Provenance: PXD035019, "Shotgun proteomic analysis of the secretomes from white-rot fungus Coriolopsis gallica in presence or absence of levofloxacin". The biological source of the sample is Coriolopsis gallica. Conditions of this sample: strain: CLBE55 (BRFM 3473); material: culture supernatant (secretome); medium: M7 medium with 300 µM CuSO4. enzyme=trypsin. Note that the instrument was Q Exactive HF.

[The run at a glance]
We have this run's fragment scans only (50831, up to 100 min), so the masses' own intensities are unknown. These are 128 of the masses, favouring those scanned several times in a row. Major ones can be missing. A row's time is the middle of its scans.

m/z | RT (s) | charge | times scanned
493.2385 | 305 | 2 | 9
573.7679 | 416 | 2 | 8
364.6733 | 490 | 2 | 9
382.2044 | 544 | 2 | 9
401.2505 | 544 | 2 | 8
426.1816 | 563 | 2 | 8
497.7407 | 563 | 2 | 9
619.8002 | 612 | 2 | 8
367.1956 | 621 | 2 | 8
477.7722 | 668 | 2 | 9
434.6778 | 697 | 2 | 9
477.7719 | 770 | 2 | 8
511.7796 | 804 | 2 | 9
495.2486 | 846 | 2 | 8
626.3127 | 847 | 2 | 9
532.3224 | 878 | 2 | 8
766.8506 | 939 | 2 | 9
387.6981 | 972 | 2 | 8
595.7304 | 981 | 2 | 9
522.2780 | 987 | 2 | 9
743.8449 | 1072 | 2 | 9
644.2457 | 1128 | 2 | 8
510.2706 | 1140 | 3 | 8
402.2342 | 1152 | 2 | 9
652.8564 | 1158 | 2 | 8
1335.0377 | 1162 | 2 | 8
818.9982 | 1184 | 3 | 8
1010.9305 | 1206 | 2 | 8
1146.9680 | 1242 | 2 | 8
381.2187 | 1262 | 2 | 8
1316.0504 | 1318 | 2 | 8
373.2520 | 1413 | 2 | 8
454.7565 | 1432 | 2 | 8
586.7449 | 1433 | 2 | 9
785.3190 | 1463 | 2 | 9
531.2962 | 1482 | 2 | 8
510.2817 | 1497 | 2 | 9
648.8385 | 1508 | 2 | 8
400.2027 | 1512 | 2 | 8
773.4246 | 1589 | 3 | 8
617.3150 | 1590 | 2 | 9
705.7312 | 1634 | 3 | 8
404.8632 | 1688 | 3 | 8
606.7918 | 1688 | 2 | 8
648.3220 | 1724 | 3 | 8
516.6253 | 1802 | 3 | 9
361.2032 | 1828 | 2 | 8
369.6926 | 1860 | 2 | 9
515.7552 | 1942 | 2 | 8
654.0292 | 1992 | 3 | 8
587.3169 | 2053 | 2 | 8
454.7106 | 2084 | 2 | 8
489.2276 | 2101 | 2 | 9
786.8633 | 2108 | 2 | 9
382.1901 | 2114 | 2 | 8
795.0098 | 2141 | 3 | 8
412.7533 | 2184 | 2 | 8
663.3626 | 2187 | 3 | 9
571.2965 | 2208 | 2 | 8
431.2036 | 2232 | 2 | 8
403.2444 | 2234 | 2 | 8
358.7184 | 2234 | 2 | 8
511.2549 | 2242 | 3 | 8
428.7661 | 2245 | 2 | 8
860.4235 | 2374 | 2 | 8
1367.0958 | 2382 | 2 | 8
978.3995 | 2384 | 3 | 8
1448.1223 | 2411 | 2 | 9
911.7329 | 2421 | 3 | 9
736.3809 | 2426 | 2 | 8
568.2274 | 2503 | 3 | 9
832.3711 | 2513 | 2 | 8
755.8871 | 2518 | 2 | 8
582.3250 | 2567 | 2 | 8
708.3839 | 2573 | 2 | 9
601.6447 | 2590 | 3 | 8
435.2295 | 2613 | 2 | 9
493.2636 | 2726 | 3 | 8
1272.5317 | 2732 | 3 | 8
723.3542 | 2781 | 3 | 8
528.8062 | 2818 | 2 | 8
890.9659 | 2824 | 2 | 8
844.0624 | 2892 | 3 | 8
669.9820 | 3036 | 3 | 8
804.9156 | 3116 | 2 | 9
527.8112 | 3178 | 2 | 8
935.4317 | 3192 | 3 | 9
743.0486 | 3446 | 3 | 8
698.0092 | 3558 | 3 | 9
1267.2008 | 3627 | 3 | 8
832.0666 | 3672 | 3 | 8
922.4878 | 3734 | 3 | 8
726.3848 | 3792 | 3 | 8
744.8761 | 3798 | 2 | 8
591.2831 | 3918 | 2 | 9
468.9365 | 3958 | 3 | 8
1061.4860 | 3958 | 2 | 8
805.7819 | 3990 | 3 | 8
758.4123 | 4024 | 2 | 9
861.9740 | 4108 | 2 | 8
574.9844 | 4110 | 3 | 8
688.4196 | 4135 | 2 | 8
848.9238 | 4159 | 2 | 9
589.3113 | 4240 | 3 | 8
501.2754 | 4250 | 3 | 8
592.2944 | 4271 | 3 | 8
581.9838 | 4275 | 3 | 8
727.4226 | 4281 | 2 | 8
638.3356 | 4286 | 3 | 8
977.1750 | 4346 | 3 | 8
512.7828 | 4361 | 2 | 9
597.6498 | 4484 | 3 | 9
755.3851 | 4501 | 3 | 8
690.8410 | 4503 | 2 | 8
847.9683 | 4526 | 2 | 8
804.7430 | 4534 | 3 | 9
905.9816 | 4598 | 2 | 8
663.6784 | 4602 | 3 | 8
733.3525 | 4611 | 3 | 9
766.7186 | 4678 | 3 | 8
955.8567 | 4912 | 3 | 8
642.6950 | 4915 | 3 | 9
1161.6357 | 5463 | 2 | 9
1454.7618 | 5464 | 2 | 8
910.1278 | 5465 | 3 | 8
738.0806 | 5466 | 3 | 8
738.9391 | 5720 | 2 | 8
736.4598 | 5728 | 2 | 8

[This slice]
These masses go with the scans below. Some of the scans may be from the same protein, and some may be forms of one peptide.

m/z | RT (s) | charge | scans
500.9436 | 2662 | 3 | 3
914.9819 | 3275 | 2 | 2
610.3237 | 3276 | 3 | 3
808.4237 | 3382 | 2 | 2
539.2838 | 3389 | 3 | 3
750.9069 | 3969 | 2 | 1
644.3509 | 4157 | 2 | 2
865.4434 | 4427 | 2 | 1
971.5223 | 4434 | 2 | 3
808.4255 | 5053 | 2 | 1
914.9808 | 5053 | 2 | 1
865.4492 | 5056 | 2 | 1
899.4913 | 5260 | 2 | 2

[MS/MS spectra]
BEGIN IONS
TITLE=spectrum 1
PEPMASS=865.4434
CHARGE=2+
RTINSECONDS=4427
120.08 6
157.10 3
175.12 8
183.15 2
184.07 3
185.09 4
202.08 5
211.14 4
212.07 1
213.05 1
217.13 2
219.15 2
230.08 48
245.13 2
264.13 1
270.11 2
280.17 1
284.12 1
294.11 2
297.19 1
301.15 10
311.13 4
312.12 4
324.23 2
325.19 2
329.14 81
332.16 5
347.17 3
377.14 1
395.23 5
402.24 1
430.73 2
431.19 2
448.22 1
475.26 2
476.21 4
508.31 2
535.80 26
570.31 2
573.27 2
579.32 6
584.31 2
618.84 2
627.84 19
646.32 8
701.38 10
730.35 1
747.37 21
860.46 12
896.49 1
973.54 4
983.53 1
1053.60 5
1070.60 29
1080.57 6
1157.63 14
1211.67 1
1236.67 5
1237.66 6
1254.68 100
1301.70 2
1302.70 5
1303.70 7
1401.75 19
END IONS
Best match: NDVFPSPLITGNKGDR (99%)
Labelled peaks: {"120.08": "immonium F", "157.10": "int(PS-CO)", "175.12": "y1", "183.15": "int(PL-CO)", "185.09": "int(PS)", "202.08": "a2", "211.14": "int(PL)", "212.07": "b2-H2O", "213.05": "b2-NH3", "217.13": "int(FP-CO)", "230.08": "b2", "245.13": "int(FP)", "301.15": "a3", "311.13": "b3-H2O", "312.12": "b3-NH3", "324.23": "int(PLI)", "329.14": "b3", "332.16": "int(FPS)", "347.17": "y3", "395.23": "int(PSPL)", "430.73": "y8 2+", "448.22": "a4", "475.26": "y4", "476.21": "b4", "508.31": "int(PSPLI)", "535.80": "y10 2+", "570.31": "y11-H2O 2+", "573.27": "b5", "579.32": "y11 2+", "618.84": "y12-H2O 2+", "627.84": "y12 2+", "646.32": "y6", "701.38": "y13 2+", "730.35": "y7-NH3", "747.37": "y7", "860.46": "y8", "973.54": "y9", "1070.60": "y10", "1157.63": "y11", "1236.67": "y12-H2O", "1237.66": "y12-H2O isotope", "1254.68": "y12", "1401.75": "y13"}

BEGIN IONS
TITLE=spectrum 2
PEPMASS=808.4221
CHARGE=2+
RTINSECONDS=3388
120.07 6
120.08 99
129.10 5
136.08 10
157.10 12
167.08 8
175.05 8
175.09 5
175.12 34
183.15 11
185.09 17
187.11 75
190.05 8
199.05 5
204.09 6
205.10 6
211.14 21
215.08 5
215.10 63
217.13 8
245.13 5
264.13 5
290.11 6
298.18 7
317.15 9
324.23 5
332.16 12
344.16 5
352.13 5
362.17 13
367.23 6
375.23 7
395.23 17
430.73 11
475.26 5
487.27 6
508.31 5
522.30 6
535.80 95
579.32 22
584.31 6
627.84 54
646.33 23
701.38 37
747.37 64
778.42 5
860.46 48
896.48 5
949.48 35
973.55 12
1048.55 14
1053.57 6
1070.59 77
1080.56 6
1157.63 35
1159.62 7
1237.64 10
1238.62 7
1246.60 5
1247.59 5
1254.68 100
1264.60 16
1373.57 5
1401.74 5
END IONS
Against scan 1, the neutral mass is about 114.04 Da lighter. The peaks in common include scan 1's y10, y10 2+, y11, y11 2+, y12, y12 2+, y13 and y13 2+. Moved by the same mass: scan 1's b3 to 215.10 (b2 here), b4 to 362.17 (b3 here).
Best match: DVFPSPLITGNKGDR (99%)
Labelled peaks: {"120.08": "immonium F", "157.10": "int(PS-CO)", "167.08": "int(PS-H2O)", "175.12": "y1", "183.15": "int(PL-CO)", "185.09": "int(PS)", "187.11": "a2", "211.14": "int(PL)", "215.10": "b2", "217.13": "int(FP-CO)", "245.13": "int(FP)", "298.18": "int(SPL)", "324.23": "int(PLI)", "332.16": "int(FPS)", "344.16": "b3-H2O", "362.17": "b3", "395.23": "int(PSPL)", "430.73": "y8 2+", "475.26": "y4", "487.27": "y9 2+", "508.31": "int(PSPLI)", "535.80": "y10 2+", "579.32": "y11 2+", "627.84": "y12 2+", "646.33": "y6", "701.38": "y13 2+", "747.37": "y7", "860.46": "y8", "973.55": "y9", "1053.57": "y10-NH3", "1070.59": "y10", "1157.63": "y11", "1254.68": "y12", "1401.74": "y13"}

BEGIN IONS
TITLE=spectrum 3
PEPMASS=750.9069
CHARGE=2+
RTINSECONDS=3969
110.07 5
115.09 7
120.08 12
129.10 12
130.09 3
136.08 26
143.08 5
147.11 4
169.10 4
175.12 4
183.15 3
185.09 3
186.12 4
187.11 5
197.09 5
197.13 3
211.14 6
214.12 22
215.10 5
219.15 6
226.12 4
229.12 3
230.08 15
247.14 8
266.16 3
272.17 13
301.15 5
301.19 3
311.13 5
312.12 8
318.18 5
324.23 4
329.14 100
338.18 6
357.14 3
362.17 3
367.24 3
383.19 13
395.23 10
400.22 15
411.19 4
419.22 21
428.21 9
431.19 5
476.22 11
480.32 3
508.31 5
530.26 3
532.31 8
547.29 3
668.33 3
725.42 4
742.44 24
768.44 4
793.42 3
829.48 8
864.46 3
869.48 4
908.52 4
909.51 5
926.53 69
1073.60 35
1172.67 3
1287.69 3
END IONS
Best match: VNDVFPSPLITGNK (99%)
Labelled peaks: {"120.08": "immonium F", "129.10": "y1-H2O", "130.09": "y1-NH3", "147.11": "y1", "183.15": "int(PL-CO)", "185.09": "int(PS)", "186.12": "a2", "187.11": "int(DV-CO)", "197.09": "b2-NH3", "211.14": "int(PL)", "214.12": "b2", "215.10": "int(DV)", "219.15": "int(VF-CO)", "230.08": "int(ND)", "247.14": "int(VF)", "301.15": "a3", "311.13": "b3-H2O", "312.12": "b3-NH3", "318.18": "y3", "324.23": "int(PLI)", "329.14": "b3", "362.17": "int(DVF)", "395.23": "int(PSPL)", "400.22": "a4", "411.19": "b4-NH3", "419.22": "y4", "428.21": "b4", "476.22": "int(NDVF)", "508.31": "int(PSPLI)", "532.31": "y5", "725.42": "y7-NH3", "742.44": "y7", "829.48": "y8", "908.52": "y9-H2O", "909.51": "y9-NH3", "926.53": "y9", "1073.60": "y10", "1172.67": "y11", "1287.69": "y12"}

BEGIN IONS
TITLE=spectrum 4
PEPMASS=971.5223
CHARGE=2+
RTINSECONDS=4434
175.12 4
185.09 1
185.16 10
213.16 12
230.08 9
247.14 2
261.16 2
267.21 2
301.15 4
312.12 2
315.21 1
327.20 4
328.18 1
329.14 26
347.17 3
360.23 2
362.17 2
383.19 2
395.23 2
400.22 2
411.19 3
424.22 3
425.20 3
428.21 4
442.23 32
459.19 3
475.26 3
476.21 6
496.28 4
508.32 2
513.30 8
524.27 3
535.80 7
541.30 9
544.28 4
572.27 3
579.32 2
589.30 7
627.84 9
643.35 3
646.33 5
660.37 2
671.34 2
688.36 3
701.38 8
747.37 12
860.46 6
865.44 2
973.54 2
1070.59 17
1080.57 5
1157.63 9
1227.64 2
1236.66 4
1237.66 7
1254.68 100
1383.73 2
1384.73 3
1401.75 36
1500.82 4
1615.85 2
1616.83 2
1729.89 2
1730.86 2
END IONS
Against scan 1, this peptide measures about 212.16 Da heavier. The peaks in common include that scan's y10, y10 2+, y11, y11 2+, y12, y12 2+, y13 and y13 2+. Moved by the same mass: that scan's b2 to 442.23 (b4 here), b3 to 541.30 (b5 here), b4 to 688.36 (b6 here).
Best match: LVNDVFPSPLITGNKGDR (99%)
Labelled peaks: {"175.12": "y1", "185.09": "int(PS)", "185.16": "a2", "213.16": "b2", "230.08": "int(ND)", "247.14": "int(VF)", "301.15": "int(KGD)", "327.20": "b3", "329.14": "int(VND)", "347.17": "y3", "362.17": "int(DVF)", "395.23": "int(PSPL)", "424.22": "b4-H2O", "425.20": "b4-NH3", "428.21": "int(VNDV)", "442.23": "b4", "475.26": "y4", "476.21": "int(NDVF)", "508.32": "int(PSPLI)", "513.30": "a5", "524.27": "b5-NH3", "535.80": "y10 2+", "541.30": "b5", "572.27": "y5-NH3", "579.32": "y11 2+", "627.84": "y12 2+", "646.33": "y6", "660.37": "a6", "671.34": "b6-NH3", "688.36": "b6", "701.38": "y13 2+", "747.37": "y7", "860.46": "y8", "865.44": "y16 2+", "973.54": "y9", "1070.59": "y10", "1157.63": "y11", "1236.66": "y12-H2O", "1237.66": "y12-NH3", "1254.68": "y12", "1383.73": "y13-H2O", "1384.73": "y13-NH3", "1401.75": "y13", "1500.82": "y14", "1615.85": "y15", "1616.83": "y15 isotope", "1729.89": "y16", "1730.86": "y16 isotope"}

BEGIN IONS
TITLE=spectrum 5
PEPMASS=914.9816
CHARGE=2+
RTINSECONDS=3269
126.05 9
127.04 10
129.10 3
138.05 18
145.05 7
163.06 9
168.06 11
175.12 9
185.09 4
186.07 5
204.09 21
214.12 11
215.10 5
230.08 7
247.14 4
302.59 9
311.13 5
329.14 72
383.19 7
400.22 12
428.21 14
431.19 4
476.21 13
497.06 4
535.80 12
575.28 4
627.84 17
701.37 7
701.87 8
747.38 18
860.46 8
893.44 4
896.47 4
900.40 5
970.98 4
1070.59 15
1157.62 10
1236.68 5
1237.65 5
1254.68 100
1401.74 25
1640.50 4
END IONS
Against scan 1, this peptide measures about 99.08 Da heavier. Recurring here: scan 1's y8, y10, y10 2+, y11, y12, y12 2+, y13 and y13 2+. Shifted by that mass: that scan's b2 to 329.14 (b3 here), b3 to 428.21 (b4 here), b4 to 575.28 (b5 here).
Best match: VNDVFPSPLITGNKGDR (99%)
Labelled peaks: {"175.12": "y1", "185.09": "int(PS)", "214.12": "b2", "215.10": "int(DV)", "230.08": "int(ND)", "247.14": "int(VF)", "311.13": "b3-H2O", "329.14": "b3", "400.22": "a4", "428.21": "b4", "476.21": "int(NDVF)", "535.80": "y10 2+", "575.28": "b5", "627.84": "y12 2+", "701.37": "y13 2+", "701.87": "y13 2+ isotope", "747.38": "y7", "860.46": "y8", "1070.59": "y10", "1157.62": "y11", "1236.68": "y12-H2O", "1237.65": "y12-NH3", "1254.68": "y12", "1401.74": "y13"}

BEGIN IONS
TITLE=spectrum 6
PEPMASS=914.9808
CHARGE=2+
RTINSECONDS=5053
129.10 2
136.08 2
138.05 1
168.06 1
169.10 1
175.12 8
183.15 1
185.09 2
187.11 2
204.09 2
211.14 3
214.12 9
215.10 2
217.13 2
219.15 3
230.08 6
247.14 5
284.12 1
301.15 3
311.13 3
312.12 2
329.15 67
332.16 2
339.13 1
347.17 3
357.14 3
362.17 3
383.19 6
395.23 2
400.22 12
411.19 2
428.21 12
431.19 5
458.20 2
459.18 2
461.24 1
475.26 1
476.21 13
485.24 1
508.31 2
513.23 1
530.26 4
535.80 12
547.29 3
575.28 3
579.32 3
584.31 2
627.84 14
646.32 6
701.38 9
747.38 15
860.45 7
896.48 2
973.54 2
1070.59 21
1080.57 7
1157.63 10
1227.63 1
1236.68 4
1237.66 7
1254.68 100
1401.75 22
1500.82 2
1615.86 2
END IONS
The same precursor as scan 5, but 30 min later. The peaks in common include that scan's y8, y10, y10 2+, y11, y12, y12 2+, y13 and y13 2+.
Best match: VNDVFPSPLITGNKGDR (99%)
Labelled peaks: {"175.12": "y1", "183.15": "int(PL-CO)", "185.09": "int(PS)", "187.11": "int(DV-CO)", "211.14": "int(PL)", "214.12": "b2", "215.10": "int(DV)", "219.15": "int(VF-CO)", "230.08": "int(ND)", "247.14": "int(VF)", "301.15": "a3", "311.13": "b3-H2O", "312.12": "b3-NH3", "329.15": "b3", "332.16": "int(FPS)", "347.17": "y3", "362.17": "int(DVF)", "395.23": "int(PSPL)", "400.22": "a4", "411.19": "b4-NH3", "428.21": "b4", "475.26": "y4", "476.21": "int(NDVF)", "508.31": "int(PSPLI)", "535.80": "y10 2+", "547.29": "a5", "575.28": "b5", "579.32": "y11 2+", "627.84": "y12 2+", "646.32": "y6", "701.38": "y13 2+", "747.38": "y7", "860.45": "y8", "973.54": "y9", "1070.59": "y10", "1157.63": "y11", "1236.68": "y12-H2O", "1237.66": "y12-NH3", "1254.68": "y12", "1401.75": "y13", "1500.82": "y14", "1615.86": "y15"}

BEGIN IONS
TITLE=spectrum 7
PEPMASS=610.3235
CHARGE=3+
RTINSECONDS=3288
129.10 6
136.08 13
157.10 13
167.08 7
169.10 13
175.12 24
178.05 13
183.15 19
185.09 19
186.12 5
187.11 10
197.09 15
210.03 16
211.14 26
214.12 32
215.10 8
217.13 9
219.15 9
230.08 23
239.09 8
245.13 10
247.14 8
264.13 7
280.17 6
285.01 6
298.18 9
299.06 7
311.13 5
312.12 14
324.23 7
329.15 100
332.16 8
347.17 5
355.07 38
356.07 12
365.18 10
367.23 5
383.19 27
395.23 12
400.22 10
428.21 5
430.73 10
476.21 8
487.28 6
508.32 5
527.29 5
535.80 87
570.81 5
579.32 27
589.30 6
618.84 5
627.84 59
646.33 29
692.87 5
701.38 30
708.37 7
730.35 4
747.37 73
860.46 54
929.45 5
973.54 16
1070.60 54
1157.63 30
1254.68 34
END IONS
Same neutral mass as scan 5, at another charge and at about the same time. Shared peaks include scan 5's y7, y8, y10, y10 2+, y11, y12, y12 2+ and y13 2+.
Best match: VNDVFPSPLITGNKGDR (99%)
Labelled peaks: {"157.10": "int(PS-CO)", "167.08": "int(PS-H2O)", "175.12": "y1", "183.15": "int(PL-CO)", "185.09": "int(PS)", "186.12": "a2", "187.11": "int(DV-CO)", "197.09": "b2-NH3", "211.14": "int(PL)", "214.12": "b2", "215.10": "int(DV)", "217.13": "int(FP-CO)", "219.15": "int(VF-CO)", "230.08": "int(ND)", "245.13": "int(FP)", "247.14": "int(VF)", "280.17": "int(SPL-H2O)", "298.18": "int(SPL)", "311.13": "b3-H2O", "312.12": "b3-NH3", "324.23": "int(PLI)", "329.15": "b3", "332.16": "int(FPS)", "347.17": "y3", "365.18": "y7-H2O 2+", "395.23": "int(PSPL)", "400.22": "a4", "428.21": "b4", "430.73": "y8 2+", "476.21": "int(NDVF)", "487.28": "y9 2+", "508.32": "int(PSPLI)", "527.29": "y10-NH3 2+", "535.80": "y10 2+", "570.81": "y11-NH3 2+", "579.32": "y11 2+", "589.30": "y5", "618.84": "y12-H2O 2+", "627.84": "y12 2+", "646.33": "y6", "692.87": "y13-NH3 2+", "701.38": "y13 2+", "730.35": "y7-NH3", "747.37": "y7", "860.46": "y8", "973.54": "y9", "1070.60": "y10", "1157.63": "y11", "1254.68": "y12"}

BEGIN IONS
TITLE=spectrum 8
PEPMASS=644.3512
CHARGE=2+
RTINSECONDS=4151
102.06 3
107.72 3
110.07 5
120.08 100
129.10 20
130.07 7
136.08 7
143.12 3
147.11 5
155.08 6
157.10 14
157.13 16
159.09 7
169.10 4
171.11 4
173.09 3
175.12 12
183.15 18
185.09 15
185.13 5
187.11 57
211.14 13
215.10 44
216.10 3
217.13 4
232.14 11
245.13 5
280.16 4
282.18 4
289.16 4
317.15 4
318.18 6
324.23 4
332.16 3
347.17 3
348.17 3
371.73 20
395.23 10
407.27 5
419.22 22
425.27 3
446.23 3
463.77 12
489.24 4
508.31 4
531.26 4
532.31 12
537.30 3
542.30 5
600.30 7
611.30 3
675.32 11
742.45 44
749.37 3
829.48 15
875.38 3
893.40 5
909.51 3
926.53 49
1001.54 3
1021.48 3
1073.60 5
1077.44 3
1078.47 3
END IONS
Relative to scan 3, the neutral mass is about 213.11 Da lighter. Recurring here: that scan's y1, y3, y4, y5, y7, y8, y9 and y10. Moved by the same mass: scan 3's b4 to 215.10 (b2 here).
Best match: DVFPSPLITGNK (99%)
Labelled peaks: {"120.08": "immonium F", "129.10": "y1-H2O", "147.11": "y1", "157.10": "int(PS-CO)", "183.15": "int(PL-CO)", "185.09": "int(PS)", "187.11": "a2", "211.14": "int(PL)", "215.10": "b2", "216.10": "b2 isotope", "217.13": "int(FP-CO)", "245.13": "int(FP)", "318.18": "y3", "324.23": "int(PLI)", "332.16": "int(FPS)", "371.73": "y7 2+", "395.23": "int(PSPL)", "419.22": "y4", "425.27": "int(PLIT)", "463.77": "y9 2+", "508.31": "int(PSPLI)", "532.31": "y5", "537.30": "y10 2+", "742.45": "y7", "829.48": "y8", "909.51": "y9-NH3", "926.53": "y9", "1073.60": "y10"}

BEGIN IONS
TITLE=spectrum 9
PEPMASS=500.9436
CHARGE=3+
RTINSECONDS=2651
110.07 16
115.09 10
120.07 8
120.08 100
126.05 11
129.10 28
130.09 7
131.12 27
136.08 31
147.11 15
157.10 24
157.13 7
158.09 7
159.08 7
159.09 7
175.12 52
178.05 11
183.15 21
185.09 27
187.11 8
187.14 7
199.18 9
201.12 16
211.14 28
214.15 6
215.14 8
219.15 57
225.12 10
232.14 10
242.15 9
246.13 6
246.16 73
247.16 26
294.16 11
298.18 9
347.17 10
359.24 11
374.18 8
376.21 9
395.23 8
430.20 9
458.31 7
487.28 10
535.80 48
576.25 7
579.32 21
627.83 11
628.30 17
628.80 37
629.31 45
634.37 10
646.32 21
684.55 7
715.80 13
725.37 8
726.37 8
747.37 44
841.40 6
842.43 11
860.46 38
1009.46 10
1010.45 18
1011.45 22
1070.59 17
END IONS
Relative to scan 2, the neutral mass is about 115.02 Da lighter. Recurring here: that scan's y1, y6, y7, y8, y9 2+, y10, y10 2+ and y11 2+.
Best match: VFPSPLITGNKGDR (99%)
Labelled peaks: {"120.08": "immonium F", "157.10": "int(PS-CO)", "158.09": "y1-NH3", "159.08": "int(TG)", "175.12": "y1", "183.15": "int(PL-CO)", "185.09": "int(PS)", "187.14": "int(IT-CO)", "211.14": "int(PL)", "215.14": "int(IT)", "219.15": "a2", "298.18": "int(SPL)", "347.17": "y3", "395.23": "int(PSPL)", "487.28": "y9 2+", "535.80": "y10 2+", "579.32": "y11 2+", "646.32": "y6", "747.37": "y7", "860.46": "y8", "1070.59": "y10"}

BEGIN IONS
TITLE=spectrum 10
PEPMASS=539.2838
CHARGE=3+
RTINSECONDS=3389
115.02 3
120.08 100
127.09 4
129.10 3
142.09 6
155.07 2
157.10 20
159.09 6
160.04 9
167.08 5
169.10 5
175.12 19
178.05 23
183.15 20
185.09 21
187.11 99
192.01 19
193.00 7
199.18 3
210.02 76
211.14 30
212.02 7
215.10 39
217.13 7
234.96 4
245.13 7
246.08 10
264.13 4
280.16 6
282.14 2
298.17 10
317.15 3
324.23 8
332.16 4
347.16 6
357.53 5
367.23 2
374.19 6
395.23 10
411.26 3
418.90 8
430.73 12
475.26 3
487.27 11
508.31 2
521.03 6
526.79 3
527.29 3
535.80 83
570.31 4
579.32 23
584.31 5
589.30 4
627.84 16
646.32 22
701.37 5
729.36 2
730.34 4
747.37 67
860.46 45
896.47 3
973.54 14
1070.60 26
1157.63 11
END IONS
Same neutral mass as scan 2, at another charge and at about the same time. Recurring here: scan 2's y9, y9 2+, y10, y10 2+, y11, y11 2+, y12 2+ and y13 2+.
Best match: DVFPSPLITGNKGDR (99%)
Labelled peaks: {"120.08": "immonium F", "157.10": "int(PS-CO)", "167.08": "int(PS-H2O)", "175.12": "y1", "183.15": "int(PL-CO)", "185.09": "int(PS)", "187.11": "a2", "211.14": "int(PL)", "215.10": "b2", "217.13": "int(FP-CO)", "245.13": "int(FP)", "264.13": "int(PSP-H2O)", "280.16": "int(SPL-H2O)", "282.14": "int(PSP)", "298.17": "int(SPL)", "324.23": "int(PLI)", "332.16": "int(FPS)", "347.16": "y3", "374.19": "y7 2+", "395.23": "int(PSPL)", "411.26": "int(SPLI)", "418.90": "y12 3+", "430.73": "y8 2+", "475.26": "y4", "487.27": "y9 2+", "508.31": "int(PSPLI)", "526.79": "y10-H2O 2+", "527.29": "y10-H2O 2+ isotope", "535.80": "y10 2+", "570.31": "y11-H2O 2+", "579.32": "y11 2+", "589.30": "y5", "627.84": "y12 2+", "646.32": "y6", "701.37": "y13 2+", "729.36": "y7-H2O", "730.34": "y7-NH3", "747.37": "y7", "860.46": "y8", "973.54": "y9", "1070.60": "y10", "1157.63": "y11"}

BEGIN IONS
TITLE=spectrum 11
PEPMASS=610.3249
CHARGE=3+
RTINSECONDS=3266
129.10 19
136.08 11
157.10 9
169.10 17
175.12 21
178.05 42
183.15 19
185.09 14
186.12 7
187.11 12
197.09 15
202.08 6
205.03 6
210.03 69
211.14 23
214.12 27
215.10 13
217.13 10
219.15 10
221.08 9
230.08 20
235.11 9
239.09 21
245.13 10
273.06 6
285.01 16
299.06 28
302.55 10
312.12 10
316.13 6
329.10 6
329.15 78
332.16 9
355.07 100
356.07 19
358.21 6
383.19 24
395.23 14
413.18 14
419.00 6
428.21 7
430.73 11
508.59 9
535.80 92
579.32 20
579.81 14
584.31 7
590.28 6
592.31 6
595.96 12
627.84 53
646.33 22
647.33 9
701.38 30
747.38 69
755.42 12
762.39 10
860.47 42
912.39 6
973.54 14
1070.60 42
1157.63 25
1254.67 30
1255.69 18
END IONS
Same precursor as scan 7 and at about the same time. The peaks in common include scan 7's y9, y10, y10 2+, y11, y11 2+, y12, y12 2+ and y13 2+.
Best match: VNDVFPSPLITGNKGDR (99%)
Labelled peaks: {"157.10": "int(PS-CO)", "175.12": "y1", "183.15": "int(PL-CO)", "185.09": "int(PS)", "186.12": "a2", "187.11": "int(DV-CO)", "197.09": "b2-NH3", "202.08": "int(ND-CO)", "211.14": "int(PL)", "214.12": "b2", "215.10": "int(DV)", "217.13": "int(FP-CO)", "230.08": "int(ND)", "245.13": "int(FP)", "312.12": "b3-NH3", "329.15": "b3", "332.16": "int(FPS)", "395.23": "int(PSPL)", "428.21": "b4", "430.73": "y8 2+", "535.80": "y10 2+", "579.32": "y11 2+", "579.81": "y11 2+ isotope", "627.84": "y12 2+", "646.33": "y6", "647.33": "y6 isotope", "701.38": "y13 2+", "747.38": "y7", "860.47": "y8", "973.54": "y9", "1070.60": "y10", "1157.63": "y11", "1254.67": "y12", "1255.69": "y12 isotope"}

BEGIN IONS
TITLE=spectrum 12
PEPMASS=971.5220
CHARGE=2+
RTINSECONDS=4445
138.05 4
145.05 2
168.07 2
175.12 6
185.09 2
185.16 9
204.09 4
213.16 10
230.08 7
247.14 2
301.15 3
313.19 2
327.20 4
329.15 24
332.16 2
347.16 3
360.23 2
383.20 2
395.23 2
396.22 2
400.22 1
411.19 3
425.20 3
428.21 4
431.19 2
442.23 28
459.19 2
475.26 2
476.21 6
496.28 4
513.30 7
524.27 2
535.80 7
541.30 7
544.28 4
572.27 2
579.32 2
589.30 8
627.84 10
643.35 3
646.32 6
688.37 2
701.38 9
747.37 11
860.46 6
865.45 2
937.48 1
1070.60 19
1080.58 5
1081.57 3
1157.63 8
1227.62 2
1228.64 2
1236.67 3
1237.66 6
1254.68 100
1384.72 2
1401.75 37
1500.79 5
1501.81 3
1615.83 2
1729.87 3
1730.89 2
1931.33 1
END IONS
Same precursor as scan 4 and at about the same time. The peaks in common include that scan's y11 2+, y12, y12 2+, y13, y13 2+, y15, y16 and y16 2+.
Best match: LVNDVFPSPLITGNKGDR (99%)
Labelled peaks: {"175.12": "y1", "185.09": "int(PS)", "185.16": "a2", "213.16": "b2", "230.08": "int(ND)", "247.14": "int(VF)", "301.15": "int(KGD)", "327.20": "b3", "329.15": "int(VND)", "332.16": "int(FPS)", "347.16": "y3", "395.23": "int(PSPL)", "425.20": "b4-NH3", "428.21": "int(VNDV)", "442.23": "b4", "475.26": "y4", "476.21": "int(NDVF)", "513.30": "a5", "524.27": "b5-NH3", "535.80": "y10 2+", "541.30": "b5", "572.27": "y5-NH3", "579.32": "y11 2+", "589.30": "y5", "627.84": "y12 2+", "646.32": "y6", "688.37": "b6", "701.38": "y13 2+", "747.37": "y7", "860.46": "y8", "865.45": "y16 2+", "1070.60": "y10", "1157.63": "y11", "1236.67": "y12-H2O", "1237.66": "y12-NH3", "1254.68": "y12", "1384.72": "y13-NH3", "1401.75": "y13", "1615.83": "y15", "1729.87": "y16", "1730.89": "y16 isotope"}

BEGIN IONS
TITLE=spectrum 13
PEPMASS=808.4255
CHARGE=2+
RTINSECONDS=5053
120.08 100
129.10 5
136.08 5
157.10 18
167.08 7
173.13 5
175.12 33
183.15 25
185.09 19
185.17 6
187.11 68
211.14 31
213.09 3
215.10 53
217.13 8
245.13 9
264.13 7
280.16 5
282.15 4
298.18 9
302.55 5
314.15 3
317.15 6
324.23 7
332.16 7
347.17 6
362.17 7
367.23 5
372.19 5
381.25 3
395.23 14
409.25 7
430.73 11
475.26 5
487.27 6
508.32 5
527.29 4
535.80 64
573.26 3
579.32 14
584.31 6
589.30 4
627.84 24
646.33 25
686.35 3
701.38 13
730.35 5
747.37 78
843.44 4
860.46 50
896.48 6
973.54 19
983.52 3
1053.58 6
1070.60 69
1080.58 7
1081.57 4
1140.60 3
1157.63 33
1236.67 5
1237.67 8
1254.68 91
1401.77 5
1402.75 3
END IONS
Same precursor as scan 2, but 28 min later. Shared peaks include scan 2's y9 2+, y10, y10 2+, y11, y11 2+, y12, y12 2+ and y13 2+.
Best match: DVFPSPLITGNKGDR (99%)
Labelled peaks: {"120.08": "immonium F", "157.10": "int(PS-CO)", "167.08": "int(PS-H2O)", "175.12": "y1", "183.15": "int(PL-CO)", "185.09": "int(PS)", "187.11": "a2", "211.14": "int(PL)", "215.10": "b2", "217.13": "int(FP-CO)", "245.13": "int(FP)", "264.13": "int(PSP-H2O)", "280.16": "int(SPL-H2O)", "282.15": "int(PSP)", "298.18": "int(SPL)", "314.15": "int(FPS-H2O)", "324.23": "int(PLI)", "332.16": "int(FPS)", "347.17": "y3", "362.17": "b3", "395.23": "int(PSPL)", "430.73": "y8 2+", "475.26": "y4", "487.27": "y9 2+", "508.32": "int(PSPLI)", "527.29": "y10-NH3 2+", "535.80": "y10 2+", "579.32": "y11 2+", "589.30": "y5", "627.84": "y12 2+", "646.33": "y6", "701.38": "y13 2+", "730.35": "y7-NH3", "747.37": "y7", "843.44": "y8-NH3", "860.46": "y8", "973.54": "y9", "1053.58": "y10-NH3", "1070.60": "y10", "1140.60": "y11-NH3", "1157.63": "y11", "1236.67": "y12-H2O", "1237.67": "y12-H2O isotope", "1254.68": "y12"}

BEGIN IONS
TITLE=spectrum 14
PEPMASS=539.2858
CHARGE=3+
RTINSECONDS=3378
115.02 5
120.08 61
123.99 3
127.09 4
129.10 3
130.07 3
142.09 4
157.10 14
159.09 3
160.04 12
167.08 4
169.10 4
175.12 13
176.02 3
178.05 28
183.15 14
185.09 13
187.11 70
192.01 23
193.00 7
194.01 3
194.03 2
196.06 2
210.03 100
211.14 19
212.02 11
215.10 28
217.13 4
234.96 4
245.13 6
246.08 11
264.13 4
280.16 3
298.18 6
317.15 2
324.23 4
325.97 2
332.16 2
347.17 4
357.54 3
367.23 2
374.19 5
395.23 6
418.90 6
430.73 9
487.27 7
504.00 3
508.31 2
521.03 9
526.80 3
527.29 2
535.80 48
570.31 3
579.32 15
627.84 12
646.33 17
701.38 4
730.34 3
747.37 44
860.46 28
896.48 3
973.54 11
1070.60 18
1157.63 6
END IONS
Same neutral mass as scan 13, in a different charge state, but 28 min earlier. The peaks in common include that scan's y9, y9 2+, y10, y10 2+, y11, y11 2+, y12 2+ and y13 2+.
Best match: DVFPSPLITGNKGDR (99%)
Labelled peaks: {"120.08": "immonium F", "157.10": "int(PS-CO)", "167.08": "int(PS-H2O)", "175.12": "y1", "183.15": "int(PL-CO)", "185.09": "int(PS)", "187.11": "a2", "211.14": "int(PL)", "215.10": "b2", "217.13": "int(FP-CO)", "245.13": "int(FP)", "280.16": "int(SPL-H2O)", "298.18": "int(SPL)", "324.23": "int(PLI)", "332.16": "int(FPS)", "347.17": "y3", "374.19": "y7 2+", "395.23": "int(PSPL)", "418.90": "y12 3+", "430.73": "y8 2+", "487.27": "y9 2+", "508.31": "int(PSPLI)", "526.80": "y10-H2O 2+", "527.29": "y10-NH3 2+", "535.80": "y10 2+", "570.31": "y11-H2O 2+", "579.32": "y11 2+", "627.84": "y12 2+", "646.33": "y6", "701.38": "y13 2+", "730.34": "y7-NH3", "747.37": "y7", "860.46": "y8", "973.54": "y9", "1070.60": "y10", "1157.63": "y11"}

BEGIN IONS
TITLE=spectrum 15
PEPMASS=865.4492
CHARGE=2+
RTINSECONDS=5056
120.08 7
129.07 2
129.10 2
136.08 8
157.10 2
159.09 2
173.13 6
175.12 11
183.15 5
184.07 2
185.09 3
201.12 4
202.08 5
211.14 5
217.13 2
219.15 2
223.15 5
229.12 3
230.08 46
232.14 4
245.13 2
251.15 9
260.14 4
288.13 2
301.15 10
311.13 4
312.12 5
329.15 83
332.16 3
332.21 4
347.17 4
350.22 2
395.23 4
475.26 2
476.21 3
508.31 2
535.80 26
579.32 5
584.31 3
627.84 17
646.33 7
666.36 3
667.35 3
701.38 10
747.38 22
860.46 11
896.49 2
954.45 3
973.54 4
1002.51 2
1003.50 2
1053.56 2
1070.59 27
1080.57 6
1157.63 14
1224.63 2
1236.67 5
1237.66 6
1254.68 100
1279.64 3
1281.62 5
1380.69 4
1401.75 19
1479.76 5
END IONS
The same precursor as scan 1, but 10 min later. Shared peaks include scan 1's y10, y10 2+, y11, y11 2+, y12, y12 2+, y13 and y13 2+.
Best match: NDVFPSPLITGNKGDR (99%)
Labelled peaks: {"120.08": "immonium F", "157.10": "int(PS-CO)", "175.12": "y1", "183.15": "int(PL-CO)", "185.09": "int(PS)", "202.08": "a2", "211.14": "int(PL)", "217.13": "int(FP-CO)", "230.08": "b2", "245.13": "int(FP)", "301.15": "a3", "311.13": "b3-H2O", "312.12": "b3-NH3", "329.15": "b3", "332.16": "int(FPS)", "347.17": "y3", "395.23": "int(PSPL)", "475.26": "y4", "476.21": "b4", "508.31": "int(PSPLI)", "535.80": "y10 2+", "579.32": "y11 2+", "627.84": "y12 2+", "646.33": "y6", "701.38": "y13 2+", "747.38": "y7", "860.46": "y8", "973.54": "y9", "1053.56": "y10-NH3", "1070.59": "y10", "1157.63": "y11", "1236.67": "y12-H2O", "1237.66": "y12-H2O isotope", "1254.68": "y12", "1401.75": "y13"}

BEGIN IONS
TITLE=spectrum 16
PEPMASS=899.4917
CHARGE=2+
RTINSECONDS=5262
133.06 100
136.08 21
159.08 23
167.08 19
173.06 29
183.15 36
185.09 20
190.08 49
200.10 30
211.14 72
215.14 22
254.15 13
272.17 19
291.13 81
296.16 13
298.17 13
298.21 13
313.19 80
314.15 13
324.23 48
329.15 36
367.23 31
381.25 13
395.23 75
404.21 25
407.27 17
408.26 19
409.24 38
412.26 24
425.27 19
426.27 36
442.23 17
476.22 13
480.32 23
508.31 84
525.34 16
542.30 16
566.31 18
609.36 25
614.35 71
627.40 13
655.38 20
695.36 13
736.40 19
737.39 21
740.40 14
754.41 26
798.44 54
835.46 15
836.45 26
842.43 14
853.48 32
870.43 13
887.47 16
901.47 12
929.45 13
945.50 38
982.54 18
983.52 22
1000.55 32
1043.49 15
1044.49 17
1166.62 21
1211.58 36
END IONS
Best match: QAILVNDVFPSPLITGN (99%)
Labelled peaks: {"133.06": "y1", "159.08": "int(TG)", "167.08": "int(PS-H2O)", "173.06": "y2-NH3", "183.15": "int(PL-CO)", "185.09": "int(PS)", "190.08": "y2", "200.10": "b2", "211.14": "int(PL)", "215.14": "int(IT)", "291.13": "y3", "296.16": "b3-NH3", "298.17": "int(SPL)", "298.21": "int(AIL)", "313.19": "b3", "324.23": "int(PLI)", "329.15": "int(VND)", "395.23": "int(PSPL)", "404.21": "y4", "408.26": "b4-H2O", "409.24": "b4-NH3", "425.27": "int(PLIT)", "426.27": "b4", "442.23": "int(LVND)", "476.22": "int(NDVF)", "508.31": "b5-NH3", "525.34": "b5", "609.36": "int(PSPLIT)", "614.35": "y6", "736.40": "b7-H2O", "737.39": "b7-NH3", "754.41": "b7", "798.44": "y8", "835.46": "b8-H2O", "836.45": "b8-NH3", "853.48": "b8", "945.50": "y9", "982.54": "b9-H2O", "983.52": "b9-NH3", "1000.55": "b9", "1166.62": "b11-H2O"}

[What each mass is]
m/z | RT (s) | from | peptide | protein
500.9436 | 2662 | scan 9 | VFPSPLITGNKGDR | lcc1
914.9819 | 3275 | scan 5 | VNDVFPSPLITGNKGDR | lcc1
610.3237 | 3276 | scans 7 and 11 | VNDVFPSPLITGNKGDR | lcc1
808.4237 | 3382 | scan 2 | DVFPSPLITGNKGDR | lcc1
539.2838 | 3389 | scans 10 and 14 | DVFPSPLITGNKGDR | lcc1
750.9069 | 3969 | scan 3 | VNDVFPSPLITGNK | lcc1
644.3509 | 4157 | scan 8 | DVFPSPLITGNK | lcc1
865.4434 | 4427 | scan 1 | NDVFPSPLITGNKGDR | lcc1
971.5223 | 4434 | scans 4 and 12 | LVNDVFPSPLITGNKGDR | lcc1
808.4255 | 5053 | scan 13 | DVFPSPLITGNKGDR | lcc1
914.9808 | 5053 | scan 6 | VNDVFPSPLITGNKGDR | lcc1
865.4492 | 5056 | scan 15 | NDVFPSPLITGNKGDR | lcc1
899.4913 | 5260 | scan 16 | QAILVNDVFPSPLITGN | lcc1

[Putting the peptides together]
- Scans 1, 2, 3, 4, 5, 6, 7, 8, 9, 10, 11, 12, 13, 14, 15 and 16: 8 peptides of laccase (lcc1, A0A1X9J0N4, Coriolopsis gallica). These scans cover residues 44-64 of its 517 residues.